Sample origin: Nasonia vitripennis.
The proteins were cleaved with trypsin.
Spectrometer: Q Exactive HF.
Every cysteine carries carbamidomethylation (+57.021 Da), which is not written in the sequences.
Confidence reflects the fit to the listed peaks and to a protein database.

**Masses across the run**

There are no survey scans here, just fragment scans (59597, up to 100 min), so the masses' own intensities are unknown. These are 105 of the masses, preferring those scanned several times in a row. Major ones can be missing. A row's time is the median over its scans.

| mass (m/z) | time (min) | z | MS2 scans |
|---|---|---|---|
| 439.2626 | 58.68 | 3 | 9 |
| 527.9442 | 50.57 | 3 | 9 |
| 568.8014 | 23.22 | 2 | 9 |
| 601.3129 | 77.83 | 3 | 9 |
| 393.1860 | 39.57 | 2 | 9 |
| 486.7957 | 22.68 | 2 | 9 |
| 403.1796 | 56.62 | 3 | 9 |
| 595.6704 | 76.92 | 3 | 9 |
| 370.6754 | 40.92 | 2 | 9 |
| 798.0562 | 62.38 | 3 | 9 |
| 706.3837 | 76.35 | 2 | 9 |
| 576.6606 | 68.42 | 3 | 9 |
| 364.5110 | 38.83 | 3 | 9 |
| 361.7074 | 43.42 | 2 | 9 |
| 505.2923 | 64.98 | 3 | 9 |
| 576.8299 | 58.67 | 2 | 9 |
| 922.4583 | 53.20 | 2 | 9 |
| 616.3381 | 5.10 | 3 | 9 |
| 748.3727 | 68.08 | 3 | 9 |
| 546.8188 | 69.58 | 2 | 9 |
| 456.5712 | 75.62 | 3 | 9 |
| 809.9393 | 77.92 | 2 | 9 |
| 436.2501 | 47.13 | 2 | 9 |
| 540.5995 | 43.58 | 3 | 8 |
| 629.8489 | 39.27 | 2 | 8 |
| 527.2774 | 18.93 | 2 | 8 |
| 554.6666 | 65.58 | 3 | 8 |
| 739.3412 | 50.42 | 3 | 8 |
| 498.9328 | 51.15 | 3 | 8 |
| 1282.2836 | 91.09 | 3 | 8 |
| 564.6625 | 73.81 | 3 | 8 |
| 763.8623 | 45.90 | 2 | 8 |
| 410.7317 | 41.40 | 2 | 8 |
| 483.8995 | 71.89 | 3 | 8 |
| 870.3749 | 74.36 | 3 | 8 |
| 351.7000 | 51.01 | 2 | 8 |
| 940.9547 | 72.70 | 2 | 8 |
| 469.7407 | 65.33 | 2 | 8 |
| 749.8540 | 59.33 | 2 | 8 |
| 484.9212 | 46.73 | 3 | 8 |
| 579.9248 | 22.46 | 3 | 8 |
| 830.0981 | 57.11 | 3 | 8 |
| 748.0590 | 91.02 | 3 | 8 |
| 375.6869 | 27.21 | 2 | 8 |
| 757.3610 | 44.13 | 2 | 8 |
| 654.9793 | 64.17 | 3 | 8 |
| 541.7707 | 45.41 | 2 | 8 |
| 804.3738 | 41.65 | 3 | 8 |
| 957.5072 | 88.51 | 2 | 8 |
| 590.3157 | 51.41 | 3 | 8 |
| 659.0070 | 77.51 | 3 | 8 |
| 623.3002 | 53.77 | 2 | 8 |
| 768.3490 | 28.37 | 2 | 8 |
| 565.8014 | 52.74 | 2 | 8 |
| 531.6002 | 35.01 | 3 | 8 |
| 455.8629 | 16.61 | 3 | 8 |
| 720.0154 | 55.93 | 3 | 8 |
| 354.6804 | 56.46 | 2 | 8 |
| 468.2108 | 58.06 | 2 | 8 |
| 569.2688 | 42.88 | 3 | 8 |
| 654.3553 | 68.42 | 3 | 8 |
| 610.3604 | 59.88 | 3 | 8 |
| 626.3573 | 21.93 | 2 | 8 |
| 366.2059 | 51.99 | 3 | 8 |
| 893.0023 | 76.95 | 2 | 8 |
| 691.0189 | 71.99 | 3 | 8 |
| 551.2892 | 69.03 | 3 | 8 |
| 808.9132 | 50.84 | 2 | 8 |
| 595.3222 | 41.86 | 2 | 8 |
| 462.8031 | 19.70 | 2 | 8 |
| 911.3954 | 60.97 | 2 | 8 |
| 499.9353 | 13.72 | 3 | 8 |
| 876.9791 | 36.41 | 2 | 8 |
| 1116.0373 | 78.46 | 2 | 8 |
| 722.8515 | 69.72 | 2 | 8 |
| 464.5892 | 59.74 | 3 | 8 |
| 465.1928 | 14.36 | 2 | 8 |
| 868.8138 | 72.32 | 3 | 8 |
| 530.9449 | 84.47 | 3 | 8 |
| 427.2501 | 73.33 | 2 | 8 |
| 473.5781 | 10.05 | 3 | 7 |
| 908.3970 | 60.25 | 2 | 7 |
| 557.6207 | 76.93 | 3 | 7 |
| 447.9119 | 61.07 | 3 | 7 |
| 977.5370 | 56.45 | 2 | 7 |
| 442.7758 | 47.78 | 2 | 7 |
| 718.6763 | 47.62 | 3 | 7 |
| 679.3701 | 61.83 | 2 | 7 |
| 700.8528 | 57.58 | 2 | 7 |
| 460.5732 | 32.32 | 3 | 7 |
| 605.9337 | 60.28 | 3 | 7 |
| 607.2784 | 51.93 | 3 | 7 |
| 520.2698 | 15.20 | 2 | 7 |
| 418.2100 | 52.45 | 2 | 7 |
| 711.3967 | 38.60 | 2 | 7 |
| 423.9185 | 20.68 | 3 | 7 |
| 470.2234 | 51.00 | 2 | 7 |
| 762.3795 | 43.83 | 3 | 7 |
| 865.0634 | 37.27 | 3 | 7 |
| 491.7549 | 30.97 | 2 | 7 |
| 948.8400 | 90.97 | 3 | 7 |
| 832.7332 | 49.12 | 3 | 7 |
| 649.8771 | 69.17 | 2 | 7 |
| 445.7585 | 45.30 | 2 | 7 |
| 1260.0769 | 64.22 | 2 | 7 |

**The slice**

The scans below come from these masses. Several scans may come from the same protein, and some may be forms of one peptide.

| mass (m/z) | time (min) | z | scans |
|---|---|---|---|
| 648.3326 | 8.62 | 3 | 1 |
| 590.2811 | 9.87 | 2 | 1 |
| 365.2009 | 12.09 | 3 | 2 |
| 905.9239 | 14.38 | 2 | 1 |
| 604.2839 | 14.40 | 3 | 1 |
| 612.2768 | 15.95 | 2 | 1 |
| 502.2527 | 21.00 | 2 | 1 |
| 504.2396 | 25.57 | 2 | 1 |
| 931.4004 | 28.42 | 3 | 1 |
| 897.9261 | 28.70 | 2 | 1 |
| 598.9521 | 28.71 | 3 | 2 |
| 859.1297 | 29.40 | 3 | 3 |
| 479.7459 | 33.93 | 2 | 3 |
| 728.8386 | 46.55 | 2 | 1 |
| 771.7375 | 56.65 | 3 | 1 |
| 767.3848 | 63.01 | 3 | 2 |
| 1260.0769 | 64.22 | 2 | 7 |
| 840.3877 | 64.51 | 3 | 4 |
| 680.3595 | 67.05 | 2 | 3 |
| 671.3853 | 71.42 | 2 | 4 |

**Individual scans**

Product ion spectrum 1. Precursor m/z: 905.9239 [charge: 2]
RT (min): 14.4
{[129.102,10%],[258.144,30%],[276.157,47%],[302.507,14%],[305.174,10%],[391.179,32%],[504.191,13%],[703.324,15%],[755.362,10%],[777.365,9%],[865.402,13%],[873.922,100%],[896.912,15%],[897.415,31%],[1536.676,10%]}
Possible peptides:
- VSDSDKAKM(ox)EEAIDEK, probability 90%
From: Delta-aminolevulinic acid dehydratase (100120866, A0A7M7G5S9)
Ion assignments:
  276.157 y(2)
  391.179 y(3)
  755.362 y(13)²⁺
  504.191 b(5)
  703.324 b(7)
  129.102 y(1)-H2O
  258.144 y(2)-H2O
  873.922 p-CH4SO²⁺
  896.912 p-H2O²⁺
  897.415 p-NH3²⁺

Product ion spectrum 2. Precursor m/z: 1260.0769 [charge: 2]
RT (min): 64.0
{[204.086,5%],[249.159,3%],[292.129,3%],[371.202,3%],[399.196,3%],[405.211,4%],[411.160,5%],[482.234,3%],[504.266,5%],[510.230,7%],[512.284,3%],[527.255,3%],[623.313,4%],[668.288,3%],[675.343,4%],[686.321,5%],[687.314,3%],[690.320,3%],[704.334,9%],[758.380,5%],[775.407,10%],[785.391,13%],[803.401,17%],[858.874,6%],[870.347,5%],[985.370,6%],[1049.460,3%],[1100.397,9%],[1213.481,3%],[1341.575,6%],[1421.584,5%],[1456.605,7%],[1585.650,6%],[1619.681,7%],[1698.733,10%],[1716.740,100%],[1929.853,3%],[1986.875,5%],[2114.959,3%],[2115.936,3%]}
Possible peptides:
- LYQGAGGGVPPTGGEESDDDLKDEL, probability 90%
From: Delta-aminolevulinic acid dehydratase (100120866, A0A7M7G5S9)
Ion assignments:
  504.266 y(4)
  1049.460 y(9)
  1421.584 y(13)
  1619.681 y(15)
  1716.740 y(16)
  858.874 y(16)²⁺
  1929.853 y(19)
  1986.875 y(20)
  405.211 b(3)
  704.334 b(8)
  803.401 b(9)
  1698.733 y(16)-H2O
  686.321 b(8)-H2O
  687.314 b(8)-NH3
  785.391 b(9)-H2O
  249.159 a(2)
  775.407 a(9)
  292.129 int YQ

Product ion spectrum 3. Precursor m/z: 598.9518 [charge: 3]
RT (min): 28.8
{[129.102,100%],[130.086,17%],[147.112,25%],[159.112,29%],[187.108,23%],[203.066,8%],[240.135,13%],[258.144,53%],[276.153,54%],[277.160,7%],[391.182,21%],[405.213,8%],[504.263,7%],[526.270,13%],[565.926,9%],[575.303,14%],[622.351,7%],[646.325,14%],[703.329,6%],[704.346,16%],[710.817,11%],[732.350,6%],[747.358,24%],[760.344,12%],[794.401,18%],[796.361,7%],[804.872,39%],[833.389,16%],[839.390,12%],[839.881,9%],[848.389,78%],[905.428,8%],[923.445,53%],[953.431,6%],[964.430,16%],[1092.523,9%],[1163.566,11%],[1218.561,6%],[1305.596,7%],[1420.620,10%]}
Compared with scan 1, the neutral mass is about 16.00 Da lighter. The peaks in common include that scan's b(7), y(2) and y(3). Shifted by that mass, divided by the ion's charge: scan 1's y(13)²⁺ to 747.358.
Possible peptides:
- VSDSDKAKMEEAIDEK, probability 99%
From: Delta-aminolevulinic acid dehydratase (100120866, A0A7M7G5S9)
Ion assignments:
  147.112 y(1)
  276.153 y(2)
  391.182 y(3)
  504.263 y(4)
  575.303 y(5)
  704.346 y(6)
  833.389 y(7)
  964.430 y(8)
  1092.523 y(9)
  1163.566 y(10)
  646.325 y(11)²⁺
  747.358 y(13)²⁺
  804.872 y(14)²⁺
  848.389 y(15)²⁺
  565.926 y(15)³⁺
  187.108 b(2)
  703.329 b(7)
  760.344 b(14)²⁺
  129.102 y(1)-H2O
  130.086 y(1)-NH3
  258.144 y(2)-H2O
  796.361 y(14)-NH3²⁺
  839.390 y(15)-H2O²⁺
  839.881 y(15)-NH3²⁺
  159.112 a(2)
  203.066 int SD
Likely also present: FKEGDYAAAVK/2 at m/z 599.81, with b(3) 405.213, y(6) 622.351, y(8) 794.401, y(9) 923.445, b(9) 953.431

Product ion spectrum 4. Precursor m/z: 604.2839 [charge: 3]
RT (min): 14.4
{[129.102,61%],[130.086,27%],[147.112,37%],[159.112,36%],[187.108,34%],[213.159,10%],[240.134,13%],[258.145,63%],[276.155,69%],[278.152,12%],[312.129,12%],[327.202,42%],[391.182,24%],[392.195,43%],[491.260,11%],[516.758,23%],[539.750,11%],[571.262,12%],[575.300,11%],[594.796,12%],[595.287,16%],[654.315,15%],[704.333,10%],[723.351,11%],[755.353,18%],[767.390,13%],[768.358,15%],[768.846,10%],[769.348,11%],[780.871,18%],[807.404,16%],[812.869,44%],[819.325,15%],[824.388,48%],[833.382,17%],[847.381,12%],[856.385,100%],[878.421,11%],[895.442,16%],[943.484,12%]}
The same neutral mass as scan 1, at another charge and at about the same time. The peaks in common include that scan's y(2), y(3) and y(13)²⁺.
Possible peptides:
- VSDSDKAKM(ox)EEAIDEK, probability 99%
From: Delta-aminolevulinic acid dehydratase (100120866, A0A7M7G5S9)
Ion assignments:
  147.112 y(1)
  276.155 y(2)
  391.182 y(3)
  575.300 y(5)
  833.382 y(7)
  755.353 y(13)²⁺
  812.869 y(14)²⁺
  856.385 y(15)²⁺
  571.262 y(15)³⁺
  187.108 b(2)
  768.358 b(14)²⁺
  129.102 y(1)-H2O
  130.086 y(1)-NH3
  258.145 y(2)-H2O
  780.871 y(14)-CH4SO²⁺
  824.388 y(15)-CH4SO²⁺
  847.381 y(15)-H2O²⁺
  159.112 a(2)

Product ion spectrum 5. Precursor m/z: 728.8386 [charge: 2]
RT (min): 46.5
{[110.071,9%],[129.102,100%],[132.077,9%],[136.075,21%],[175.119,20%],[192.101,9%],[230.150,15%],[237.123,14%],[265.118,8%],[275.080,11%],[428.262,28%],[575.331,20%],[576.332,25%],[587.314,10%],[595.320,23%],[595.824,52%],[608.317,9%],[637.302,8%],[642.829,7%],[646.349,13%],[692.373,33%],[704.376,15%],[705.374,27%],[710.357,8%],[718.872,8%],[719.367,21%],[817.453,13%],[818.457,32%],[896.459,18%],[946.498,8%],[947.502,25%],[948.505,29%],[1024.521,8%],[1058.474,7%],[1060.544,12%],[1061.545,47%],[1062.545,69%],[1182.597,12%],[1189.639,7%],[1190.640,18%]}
Possible peptides:
- NCGTQGFPGVYTR, probability 99%
From: CLIP domain-containing serine protease (100115458, A0A7M6UD29)
Ion assignments:
  175.119 y(1)
  595.320 y(5)
  692.373 y(6)
  896.459 y(8)
  1024.521 y(9)
  1182.597 y(11)
  275.080 b(2)
  136.075 immonium Y

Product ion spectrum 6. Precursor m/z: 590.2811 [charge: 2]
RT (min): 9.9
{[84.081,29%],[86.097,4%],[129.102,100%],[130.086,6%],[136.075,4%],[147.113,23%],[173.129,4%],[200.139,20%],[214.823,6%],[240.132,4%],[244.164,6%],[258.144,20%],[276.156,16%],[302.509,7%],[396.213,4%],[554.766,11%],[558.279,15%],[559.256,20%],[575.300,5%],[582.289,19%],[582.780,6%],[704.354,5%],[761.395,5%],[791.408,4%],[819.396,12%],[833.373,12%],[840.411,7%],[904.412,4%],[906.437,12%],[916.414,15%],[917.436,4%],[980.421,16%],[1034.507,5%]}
Compared with scan 4, the neutral mass is about 631.28 Da lighter. The peaks in common include scan 4's y(1), y(2), y(5) and y(7).
Possible peptides:
- AKM(ox)EEAIDEK, probability 99%
From: Delta-aminolevulinic acid dehydratase (100120866, A0A7M7G5S9)
Ion assignments:
  147.113 y(1)
  276.156 y(2)
  575.300 y(5)
  704.354 y(6)
  833.373 y(7)
  980.421 y(8)
  554.766 y(9)²⁺
  200.139 b(2)
  904.412 b(8)
  129.102 y(1)-H2O
  130.086 y(1)-NH3
  258.144 y(2)-H2O
  558.279 y(5)-NH3
  840.411 b(8)-CH4SO
  84.081 immonium K-NH3
  86.097 immonium L/I

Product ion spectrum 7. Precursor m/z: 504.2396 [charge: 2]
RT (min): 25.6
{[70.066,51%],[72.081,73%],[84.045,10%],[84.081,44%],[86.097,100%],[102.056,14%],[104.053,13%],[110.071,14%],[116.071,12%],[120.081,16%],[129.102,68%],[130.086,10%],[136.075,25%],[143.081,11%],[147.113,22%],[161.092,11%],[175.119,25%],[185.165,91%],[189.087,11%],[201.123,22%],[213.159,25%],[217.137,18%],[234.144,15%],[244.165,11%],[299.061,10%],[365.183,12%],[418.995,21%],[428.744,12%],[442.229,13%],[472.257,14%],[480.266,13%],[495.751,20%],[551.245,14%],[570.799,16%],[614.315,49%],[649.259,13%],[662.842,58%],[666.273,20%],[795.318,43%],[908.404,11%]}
Possible peptides:
- VLEDADMSK, probability 99%
From: Delta-aminolevulinic acid dehydratase (100120866, A0A7M7G5S9)
Ion assignments:
  147.113 y(1)
  234.144 y(2)
  365.183 y(3)
  551.245 y(5)
  666.273 y(6)
  795.318 y(7)
  908.404 y(8)
  213.159 b(2)
  129.102 y(1)-H2O
  130.086 y(1)-NH3
  185.165 a(2)
  72.081 immonium V
  84.045 immonium E-H2O
  84.081 immonium K-NH3
  86.097 immonium L/I
  102.056 immonium E
  104.053 immonium M

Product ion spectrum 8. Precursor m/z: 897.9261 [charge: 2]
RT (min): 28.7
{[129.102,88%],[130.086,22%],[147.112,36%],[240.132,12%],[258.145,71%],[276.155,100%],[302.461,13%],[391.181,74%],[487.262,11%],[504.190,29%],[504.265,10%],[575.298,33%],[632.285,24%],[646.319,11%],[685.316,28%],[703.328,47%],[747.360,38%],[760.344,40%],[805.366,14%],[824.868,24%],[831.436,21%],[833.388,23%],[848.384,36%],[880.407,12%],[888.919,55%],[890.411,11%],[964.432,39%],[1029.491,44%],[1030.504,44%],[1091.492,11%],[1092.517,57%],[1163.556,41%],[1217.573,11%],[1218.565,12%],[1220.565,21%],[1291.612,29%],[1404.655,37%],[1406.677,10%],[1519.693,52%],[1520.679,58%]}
Same neutral mass as scan 3, at another charge and at about the same time. Shared peaks include that scan's y(5), y(7), y(8), y(9), y(10), y(11)²⁺, y(13)²⁺ and y(15)²⁺.
Possible peptides:
- VSDSDKAKMEEAIDEK, probability 99%
From: Delta-aminolevulinic acid dehydratase (100120866, A0A7M7G5S9)
Ion assignments:
  147.112 y(1)
  276.155 y(2)
  391.181 y(3)
  504.265 y(4)
  575.298 y(5)
  833.388 y(7)
  964.432 y(8)
  1092.517 y(9)
  1163.556 y(10)
  646.319 y(11)²⁺
  1406.677 y(12)
  747.360 y(13)²⁺
  848.384 y(15)²⁺
  504.190 b(5)
  632.285 b(6)
  703.328 b(7)
  1091.492 b(10)
  1220.565 b(11)
  1404.655 b(13)
  1519.693 b(14)
  760.344 b(14)²⁺
  824.868 b(15)²⁺
  129.102 y(1)-H2O
  130.086 y(1)-NH3
  258.145 y(2)-H2O
  685.316 b(7)-H2O
  888.919 p-H2O²⁺

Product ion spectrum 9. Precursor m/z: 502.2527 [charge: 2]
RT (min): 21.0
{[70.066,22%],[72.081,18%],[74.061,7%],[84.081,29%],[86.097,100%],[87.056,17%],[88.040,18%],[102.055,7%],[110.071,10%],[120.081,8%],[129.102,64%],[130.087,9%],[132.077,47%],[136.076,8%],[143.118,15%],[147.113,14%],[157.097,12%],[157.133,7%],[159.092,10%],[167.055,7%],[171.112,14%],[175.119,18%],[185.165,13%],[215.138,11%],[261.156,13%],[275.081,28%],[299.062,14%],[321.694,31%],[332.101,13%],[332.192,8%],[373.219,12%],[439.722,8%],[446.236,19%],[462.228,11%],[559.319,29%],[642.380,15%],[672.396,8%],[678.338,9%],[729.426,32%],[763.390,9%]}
Possible peptides:
- NCGIINANK, probability 99%
From: CLIP domain-containing serine protease (100115458, A0A7M6UD29)
Ion assignments:
  147.113 y(1)
  261.156 y(2)
  332.192 y(3)
  446.236 y(4)
  559.319 y(5)
  729.426 y(7)
  275.081 b(2)
  332.101 b(3)
  129.102 y(1)-H2O
  130.087 y(1)-NH3
  87.056 a(1)
  84.081 immonium K-NH3
  86.097 immonium L/I

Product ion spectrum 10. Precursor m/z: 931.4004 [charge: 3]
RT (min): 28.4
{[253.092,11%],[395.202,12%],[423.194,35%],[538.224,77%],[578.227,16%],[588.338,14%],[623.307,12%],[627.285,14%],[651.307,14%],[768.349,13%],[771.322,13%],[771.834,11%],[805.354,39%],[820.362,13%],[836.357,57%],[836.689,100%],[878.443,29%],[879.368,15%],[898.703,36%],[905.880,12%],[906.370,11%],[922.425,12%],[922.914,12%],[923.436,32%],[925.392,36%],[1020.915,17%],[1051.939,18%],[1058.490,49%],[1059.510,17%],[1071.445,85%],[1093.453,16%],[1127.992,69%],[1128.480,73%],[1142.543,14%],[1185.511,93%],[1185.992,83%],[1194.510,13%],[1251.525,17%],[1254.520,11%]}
Possible peptides:
- VGEHDITTERDCQGTGSEEICNER, probability 90%
From: CLIP domain-containing serine protease (100115458, A0A7M6UD29)
Ion assignments:
  578.227 y(4)
  820.362 y(6)
  1093.453 y(9)
  1194.510 y(10)
  1251.525 y(11)
  905.880 y(15)²⁺
  1020.915 y(17)²⁺
  1071.445 y(18)²⁺
  1127.992 y(19)²⁺
  1185.511 y(20)²⁺
  836.357 y(21)³⁺
  879.368 y(22)³⁺
  423.194 b(4)
  538.224 b(5)
  651.307 b(6)
  627.285 b(11)²⁺
  771.322 b(13)²⁺
  395.202 a(4)
  925.392 p-H2O³⁺
  253.092 int HD
  836.689 y(21)³⁺ iso1

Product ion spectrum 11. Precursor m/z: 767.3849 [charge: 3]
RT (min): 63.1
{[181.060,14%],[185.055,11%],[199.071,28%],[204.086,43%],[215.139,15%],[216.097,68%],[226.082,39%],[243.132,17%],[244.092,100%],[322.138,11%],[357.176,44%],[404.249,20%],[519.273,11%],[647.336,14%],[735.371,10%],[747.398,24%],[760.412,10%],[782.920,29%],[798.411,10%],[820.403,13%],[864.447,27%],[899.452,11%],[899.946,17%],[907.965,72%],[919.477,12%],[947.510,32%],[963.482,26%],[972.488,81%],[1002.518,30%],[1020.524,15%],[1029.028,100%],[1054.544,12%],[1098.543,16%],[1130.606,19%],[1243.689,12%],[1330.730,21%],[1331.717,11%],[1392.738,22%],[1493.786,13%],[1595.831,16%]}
Possible peptides:
- NELESYAYSLKNQLQDKEK, probability 99%
From: Delta-aminolevulinic acid dehydratase (100120866, A0A7M7G5S9)
Ion assignments:
  404.249 y(3)
  519.273 y(4)
  647.336 y(5)
  760.412 y(6)
  1002.518 y(8)
  1130.606 y(9)
  1243.689 y(10)
  1330.730 y(11)
  1493.786 y(12)
  747.398 y(12)²⁺
  782.920 y(13)²⁺
  864.447 y(14)²⁺
  907.965 y(15)²⁺
  972.488 y(16)²⁺
  1029.028 y(17)²⁺
  244.092 b(2)
  357.176 b(3)
  899.452 y(15)-NH3²⁺
  963.482 y(16)-H2O²⁺
  1020.524 y(17)-NH3²⁺
  226.082 b(2)-H2O
  216.097 a(2)
  215.139 int EL-CO
  243.132 int EL
  322.138 int SYA
  899.946 y(15)-NH3²⁺ iso1

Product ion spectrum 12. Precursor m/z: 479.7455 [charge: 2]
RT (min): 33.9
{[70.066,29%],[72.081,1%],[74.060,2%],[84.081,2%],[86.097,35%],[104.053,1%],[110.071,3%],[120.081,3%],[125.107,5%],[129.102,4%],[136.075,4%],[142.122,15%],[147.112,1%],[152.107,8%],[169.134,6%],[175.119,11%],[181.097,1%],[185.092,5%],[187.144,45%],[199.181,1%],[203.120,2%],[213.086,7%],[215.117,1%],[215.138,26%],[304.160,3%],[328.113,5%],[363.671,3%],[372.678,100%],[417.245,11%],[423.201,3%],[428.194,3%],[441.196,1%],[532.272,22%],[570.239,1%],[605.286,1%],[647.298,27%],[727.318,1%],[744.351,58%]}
Possible peptides:
- LTPDDIER, probability 99%
From: Delta-aminolevulinic acid dehydratase (100120866, A0A7M7G5S9)
Ion assignments:
  175.119 y(1)
  304.160 y(2)
  417.245 y(3)
  532.272 y(4)
  647.298 y(5)
  744.351 y(6)
  372.678 y(6)²⁺
  423.201 y(7)²⁺
  215.138 b(2)
  727.318 y(6)-NH3
  363.671 y(6)-H2O²⁺
  187.144 a(2)
  185.092 int PD-CO
  213.086 int PD
  328.113 int PDD
  441.196 int PDDI
  570.239 int PDDIE
  70.066 immonium P
  74.060 immonium T
  86.097 immonium L/I

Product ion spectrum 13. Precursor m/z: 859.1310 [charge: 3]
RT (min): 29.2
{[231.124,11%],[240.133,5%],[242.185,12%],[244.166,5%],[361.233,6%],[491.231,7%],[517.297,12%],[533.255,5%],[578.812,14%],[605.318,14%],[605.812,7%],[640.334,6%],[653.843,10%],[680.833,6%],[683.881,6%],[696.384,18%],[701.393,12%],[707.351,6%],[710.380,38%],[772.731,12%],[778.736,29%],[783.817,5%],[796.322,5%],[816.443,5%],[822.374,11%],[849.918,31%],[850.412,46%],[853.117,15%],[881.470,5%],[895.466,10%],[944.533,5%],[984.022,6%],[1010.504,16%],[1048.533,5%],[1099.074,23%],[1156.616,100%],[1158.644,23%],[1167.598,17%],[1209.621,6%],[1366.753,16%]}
Possible peptides: unidentified

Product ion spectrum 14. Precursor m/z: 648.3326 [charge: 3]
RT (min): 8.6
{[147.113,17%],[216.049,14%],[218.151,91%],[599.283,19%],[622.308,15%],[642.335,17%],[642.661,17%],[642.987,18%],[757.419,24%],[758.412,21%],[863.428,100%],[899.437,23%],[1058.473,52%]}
Possible peptides: no confident match

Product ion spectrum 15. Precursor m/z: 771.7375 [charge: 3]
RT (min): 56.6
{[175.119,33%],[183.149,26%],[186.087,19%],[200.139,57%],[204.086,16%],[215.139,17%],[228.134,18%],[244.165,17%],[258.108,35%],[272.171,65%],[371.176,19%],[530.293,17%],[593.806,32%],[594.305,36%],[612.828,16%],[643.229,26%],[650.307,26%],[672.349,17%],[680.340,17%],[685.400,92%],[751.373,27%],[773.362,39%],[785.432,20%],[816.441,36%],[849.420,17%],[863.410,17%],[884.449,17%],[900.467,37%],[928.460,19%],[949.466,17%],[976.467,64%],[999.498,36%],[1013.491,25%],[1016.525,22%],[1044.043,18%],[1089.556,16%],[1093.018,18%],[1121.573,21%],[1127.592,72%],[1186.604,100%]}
Possible peptides:
- NIDFRPANAKPICMPIGTAAR, probability 90%
From: CLIP domain-containing serine protease (100115458, A0A7M6UD29)
Ion assignments:
  175.119 y(1)
  685.400 y(7)
  816.441 y(8)
  976.467 y(9)
  1089.556 y(10)
  1186.604 y(11)
  593.806 y(11)²⁺
  228.134 b(2)
  928.460 b(8)
  999.498 b(9)
  1127.592 b(10)
  612.828 b(11)²⁺
  200.139 a(2)
  900.467 a(8)
  186.087 int AN
  371.176 int PIC
  594.305 y(11)²⁺ iso1

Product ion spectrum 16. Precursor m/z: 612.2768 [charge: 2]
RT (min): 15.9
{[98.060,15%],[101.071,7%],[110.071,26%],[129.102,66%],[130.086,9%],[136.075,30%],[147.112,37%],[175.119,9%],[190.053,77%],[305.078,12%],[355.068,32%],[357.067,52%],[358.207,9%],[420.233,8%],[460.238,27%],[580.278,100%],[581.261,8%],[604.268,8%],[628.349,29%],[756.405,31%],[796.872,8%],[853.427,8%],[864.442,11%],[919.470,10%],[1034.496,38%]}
Possible peptides:
- (ac)-M(ox)DYQNRPGGK, probability 99%
From: Splicing factor 3A subunit 2 (A0A7M7IMR8)
Ion assignments:
  147.112 y(1)
  358.207 y(4)
  628.349 y(6)
  756.405 y(7)
  919.470 y(8)
  460.238 y(8)²⁺
  1034.496 y(9)
  190.053 b(1)
  305.078 b(2)
  129.102 y(1)-H2O
  130.086 y(1)-NH3
  580.278 p-CH4SO²⁺
  101.071 immonium Q
  136.075 immonium Y

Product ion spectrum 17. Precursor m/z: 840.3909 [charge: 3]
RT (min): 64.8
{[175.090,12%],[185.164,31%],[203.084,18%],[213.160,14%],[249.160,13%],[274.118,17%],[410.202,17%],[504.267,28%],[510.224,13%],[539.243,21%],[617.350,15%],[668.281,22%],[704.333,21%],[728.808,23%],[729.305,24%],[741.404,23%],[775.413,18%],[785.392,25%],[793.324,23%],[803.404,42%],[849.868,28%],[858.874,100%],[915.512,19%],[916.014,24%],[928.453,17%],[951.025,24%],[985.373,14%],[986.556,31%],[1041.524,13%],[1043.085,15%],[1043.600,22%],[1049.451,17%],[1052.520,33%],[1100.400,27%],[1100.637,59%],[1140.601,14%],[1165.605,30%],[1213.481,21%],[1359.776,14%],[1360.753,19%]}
Same neutral mass as scan 2, at another charge. Shared peaks include scan 2's b(8), b(9), y(4), y(9) and y(16)²⁺.
Possible peptides:
- LYQGAGGGVPPTGGEESDDDLKDEL, probability 60%
From: Delta-aminolevulinic acid dehydratase (100120866, A0A7M7G5S9), if the peptide is right
Ion assignments:
  504.267 y(4)
  617.350 y(5)
  1049.451 y(9)
  858.874 y(16)²⁺
  704.333 b(8)
  803.404 b(9)
  849.868 y(16)-H2O²⁺
  785.392 b(9)-H2O
  249.160 a(2)
  775.413 a(9)
  410.202 int PPTGG
  539.243 int PPTGGE

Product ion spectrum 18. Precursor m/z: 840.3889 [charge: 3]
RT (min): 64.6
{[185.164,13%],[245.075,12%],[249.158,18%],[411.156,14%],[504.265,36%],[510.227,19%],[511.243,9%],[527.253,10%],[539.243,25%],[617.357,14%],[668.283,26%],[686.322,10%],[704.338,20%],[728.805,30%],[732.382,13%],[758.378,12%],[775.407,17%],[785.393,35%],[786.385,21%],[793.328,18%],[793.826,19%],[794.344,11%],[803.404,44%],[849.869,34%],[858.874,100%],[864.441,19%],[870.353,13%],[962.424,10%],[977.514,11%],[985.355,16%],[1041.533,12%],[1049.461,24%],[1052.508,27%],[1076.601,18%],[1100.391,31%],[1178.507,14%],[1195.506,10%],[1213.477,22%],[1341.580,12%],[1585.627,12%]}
Same neutral mass as scan 2, in a different charge state. The peaks in common include scan 2's b(8), b(9), y(4), y(9) and y(16)²⁺.
Possible peptides:
- LYQGAGGGVPPTGGEESDDDLKDEL, probability 90%
From: Delta-aminolevulinic acid dehydratase (100120866, A0A7M7G5S9)
Ion assignments:
  504.265 y(4)
  617.357 y(5)
  732.382 y(6)
  962.424 y(8)
  1049.461 y(9)
  1178.507 y(10)
  858.874 y(16)²⁺
  704.338 b(8)
  803.404 b(9)
  849.869 y(16)-H2O²⁺
  686.322 b(8)-H2O
  785.393 b(9)-H2O
  786.385 b(9)-NH3
  249.158 a(2)
  775.407 a(9)
  245.075 int DE
  539.243 int PPTGGE

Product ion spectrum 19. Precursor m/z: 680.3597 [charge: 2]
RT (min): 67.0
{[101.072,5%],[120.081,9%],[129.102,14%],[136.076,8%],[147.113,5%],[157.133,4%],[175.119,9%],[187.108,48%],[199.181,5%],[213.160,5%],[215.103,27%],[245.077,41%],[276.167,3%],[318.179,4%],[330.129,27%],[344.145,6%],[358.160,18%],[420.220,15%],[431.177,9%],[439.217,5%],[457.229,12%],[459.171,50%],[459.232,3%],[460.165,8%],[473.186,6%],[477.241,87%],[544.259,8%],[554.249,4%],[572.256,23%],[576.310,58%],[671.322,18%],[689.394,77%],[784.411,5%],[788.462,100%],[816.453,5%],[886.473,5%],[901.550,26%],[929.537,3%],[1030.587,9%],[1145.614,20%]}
Possible peptides:
- DVDEIVLVGGSTR, probability 99%
From: Delta-aminolevulinic acid dehydratase (100120866, A0A7M7G5S9)
Ion assignments:
  175.119 y(1)
  276.167 y(2)
  420.220 y(4)
  477.241 y(5)
  576.310 y(6)
  689.394 y(7)
  788.462 y(8)
  901.550 y(9)
  1030.587 y(10)
  1145.614 y(11)
  215.103 b(2)
  330.129 b(3)
  459.171 b(4)
  572.256 b(5)
  671.322 b(6)
  784.411 b(7)
  459.232 y(5)-H2O
  554.249 b(5)-H2O
  187.108 a(2)
  431.177 a(4)
  544.259 a(5)
  213.160 int IV
  245.077 int DE
  344.145 int VDE
  358.160 int DEI
  457.229 int VDEI

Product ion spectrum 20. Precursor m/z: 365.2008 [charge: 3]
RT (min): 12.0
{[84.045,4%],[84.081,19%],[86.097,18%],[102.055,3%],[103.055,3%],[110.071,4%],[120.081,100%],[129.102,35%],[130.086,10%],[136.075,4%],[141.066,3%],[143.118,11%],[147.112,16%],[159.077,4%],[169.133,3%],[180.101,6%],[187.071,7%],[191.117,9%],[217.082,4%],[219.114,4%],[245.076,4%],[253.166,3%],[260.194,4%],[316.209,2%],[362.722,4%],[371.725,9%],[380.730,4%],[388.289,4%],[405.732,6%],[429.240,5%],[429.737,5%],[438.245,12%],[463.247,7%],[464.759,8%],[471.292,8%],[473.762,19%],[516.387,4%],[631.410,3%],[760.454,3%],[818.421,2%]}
Possible peptides:
- FADEDKKLK, probability 99%
From: Delta-aminolevulinic acid dehydratase (100120866, A0A7M7G5S9)
Ion assignments:
  147.112 y(1)
  260.194 y(2)
  388.289 y(3)
  516.387 y(4)
  631.410 y(5)
  316.209 y(5)²⁺
  760.454 y(6)
  380.730 y(6)²⁺
  438.245 y(7)²⁺
  473.762 y(8)²⁺
  219.114 b(2)
  129.102 y(1)-H2O
  130.086 y(1)-NH3
  371.725 y(6)-H2O²⁺
  429.240 y(7)-H2O²⁺
  429.737 y(7)-NH3²⁺
  464.759 y(8)-H2O²⁺
  191.117 a(2)
  159.077 int AD-CO
  187.071 int AD
  217.082 int DE-CO
  245.076 int DE
  84.045 immonium E-H2O
  84.081 immonium K-NH3
  86.097 immonium L/I
  102.055 immonium E
  120.081 immonium F

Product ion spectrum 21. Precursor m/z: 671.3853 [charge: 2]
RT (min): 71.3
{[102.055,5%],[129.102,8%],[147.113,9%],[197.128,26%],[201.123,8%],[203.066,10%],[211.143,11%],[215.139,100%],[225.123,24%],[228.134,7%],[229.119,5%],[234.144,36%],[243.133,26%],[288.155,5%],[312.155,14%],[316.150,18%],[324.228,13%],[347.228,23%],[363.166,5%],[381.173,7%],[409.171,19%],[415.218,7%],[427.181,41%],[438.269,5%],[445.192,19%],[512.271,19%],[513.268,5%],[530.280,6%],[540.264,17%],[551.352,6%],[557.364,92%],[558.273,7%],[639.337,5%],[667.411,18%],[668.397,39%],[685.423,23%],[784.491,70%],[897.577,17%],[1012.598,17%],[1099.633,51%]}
Possible peptides:
- ELSDIVQPIISK, probability 99%
From: Delta-aminolevulinic acid dehydratase (100120866, A0A7M7G5S9)
Ion assignments:
  147.113 y(1)
  234.144 y(2)
  347.228 y(3)
  557.364 y(5)
  685.423 y(6)
  784.491 y(7)
  897.577 y(8)
  1012.598 y(9)
  1099.633 y(10)
  243.133 b(2)
  445.192 b(4)
  558.273 b(5)
  129.102 y(1)-H2O
  667.411 y(6)-H2O
  668.397 y(6)-NH3
  225.123 b(2)-H2O
  312.155 b(3)-H2O
  427.181 b(4)-H2O
  540.264 b(5)-H2O
  639.337 b(6)-H2O
  102.055 a(1)
  215.139 a(2)
  530.280 a(5)
  201.123 int LS
  203.066 int SD
  211.143 int PI
  228.134 int VQ
  229.119 int DI
  316.150 int LSD
  324.228 int PII
  415.218 int SDIV
  438.269 int IVQP

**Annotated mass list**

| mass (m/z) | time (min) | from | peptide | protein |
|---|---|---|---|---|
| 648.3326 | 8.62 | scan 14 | unknown | - |
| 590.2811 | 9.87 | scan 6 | AKM(ox)EEAIDEK | Delta-aminolevulinic acid dehydratase (A0A7M7G5S9) |
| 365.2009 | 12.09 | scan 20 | FADEDKKLK | Delta-aminolevulinic acid dehydratase (A0A7M7G5S9) |
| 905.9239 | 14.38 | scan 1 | VSDSDKAKM(ox)EEAIDEK | Delta-aminolevulinic acid dehydratase (A0A7M7G5S9) |
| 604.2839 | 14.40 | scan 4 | VSDSDKAKM(ox)EEAIDEK | Delta-aminolevulinic acid dehydratase (A0A7M7G5S9) |
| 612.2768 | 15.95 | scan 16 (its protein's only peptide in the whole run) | (ac)-M(ox)DYQNRPGGK | Splicing factor 3A subunit 2 (A0A7M7IMR8) (rests on one peptide) |
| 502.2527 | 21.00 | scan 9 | NCGIINANK | CLIP domain-containing serine protease (A0A7M6UD29) |
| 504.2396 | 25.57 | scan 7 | VLEDADMSK | Delta-aminolevulinic acid dehydratase (A0A7M7G5S9) |
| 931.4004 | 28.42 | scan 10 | VGEHDITTERDCQGTGSEEICNER | CLIP domain-containing serine protease (A0A7M6UD29) |
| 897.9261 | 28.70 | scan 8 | VSDSDKAKMEEAIDEK | Delta-aminolevulinic acid dehydratase (A0A7M7G5S9) |
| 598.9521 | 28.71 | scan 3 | VSDSDKAKMEEAIDEK | Delta-aminolevulinic acid dehydratase (A0A7M7G5S9) |
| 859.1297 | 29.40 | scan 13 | unknown | - |
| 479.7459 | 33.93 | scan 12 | LTPDDIER | Delta-aminolevulinic acid dehydratase (A0A7M7G5S9) |
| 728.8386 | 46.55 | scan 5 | NCGTQGFPGVYTR | CLIP domain-containing serine protease (A0A7M6UD29) |
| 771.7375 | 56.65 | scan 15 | NIDFRPANAKPICMPIGTAAR | CLIP domain-containing serine protease (A0A7M6UD29) |
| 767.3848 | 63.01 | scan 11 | NELESYAYSLKNQLQDKEK | Delta-aminolevulinic acid dehydratase (A0A7M7G5S9) |
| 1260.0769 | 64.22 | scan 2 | LYQGAGGGVPPTGGEESDDDLKDEL | Delta-aminolevulinic acid dehydratase (A0A7M7G5S9) |
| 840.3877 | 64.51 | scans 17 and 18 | LYQGAGGGVPPTGGEESDDDLKDEL | Delta-aminolevulinic acid dehydratase (A0A7M7G5S9) |
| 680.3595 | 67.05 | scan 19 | DVDEIVLVGGSTR | Delta-aminolevulinic acid dehydratase (A0A7M7G5S9) |
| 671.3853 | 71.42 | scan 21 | ELSDIVQPIISK | Delta-aminolevulinic acid dehydratase (A0A7M7G5S9) |

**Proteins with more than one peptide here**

- Scans 1, 2, 3, 4, 6, 7, 8, 11, 12, 18, 19, 20 and 21: 9 peptides of Delta-aminolevulinic acid dehydratase (100120866, A0A7M7G5S9). These scans cover residues 651-659, 661-673, 839-846, 854-862, 869-887, 892-907 and 928-964 of its 964 residues. Scan 17 may belong here too.
- Scans 5, 9, 10 and 15: 4 peptides of CLIP domain-containing serine protease (100115458, A0A7M6UD29). These scans cover residues 115-123, 185-208, 240-260 and 354-366 of its 380 residues.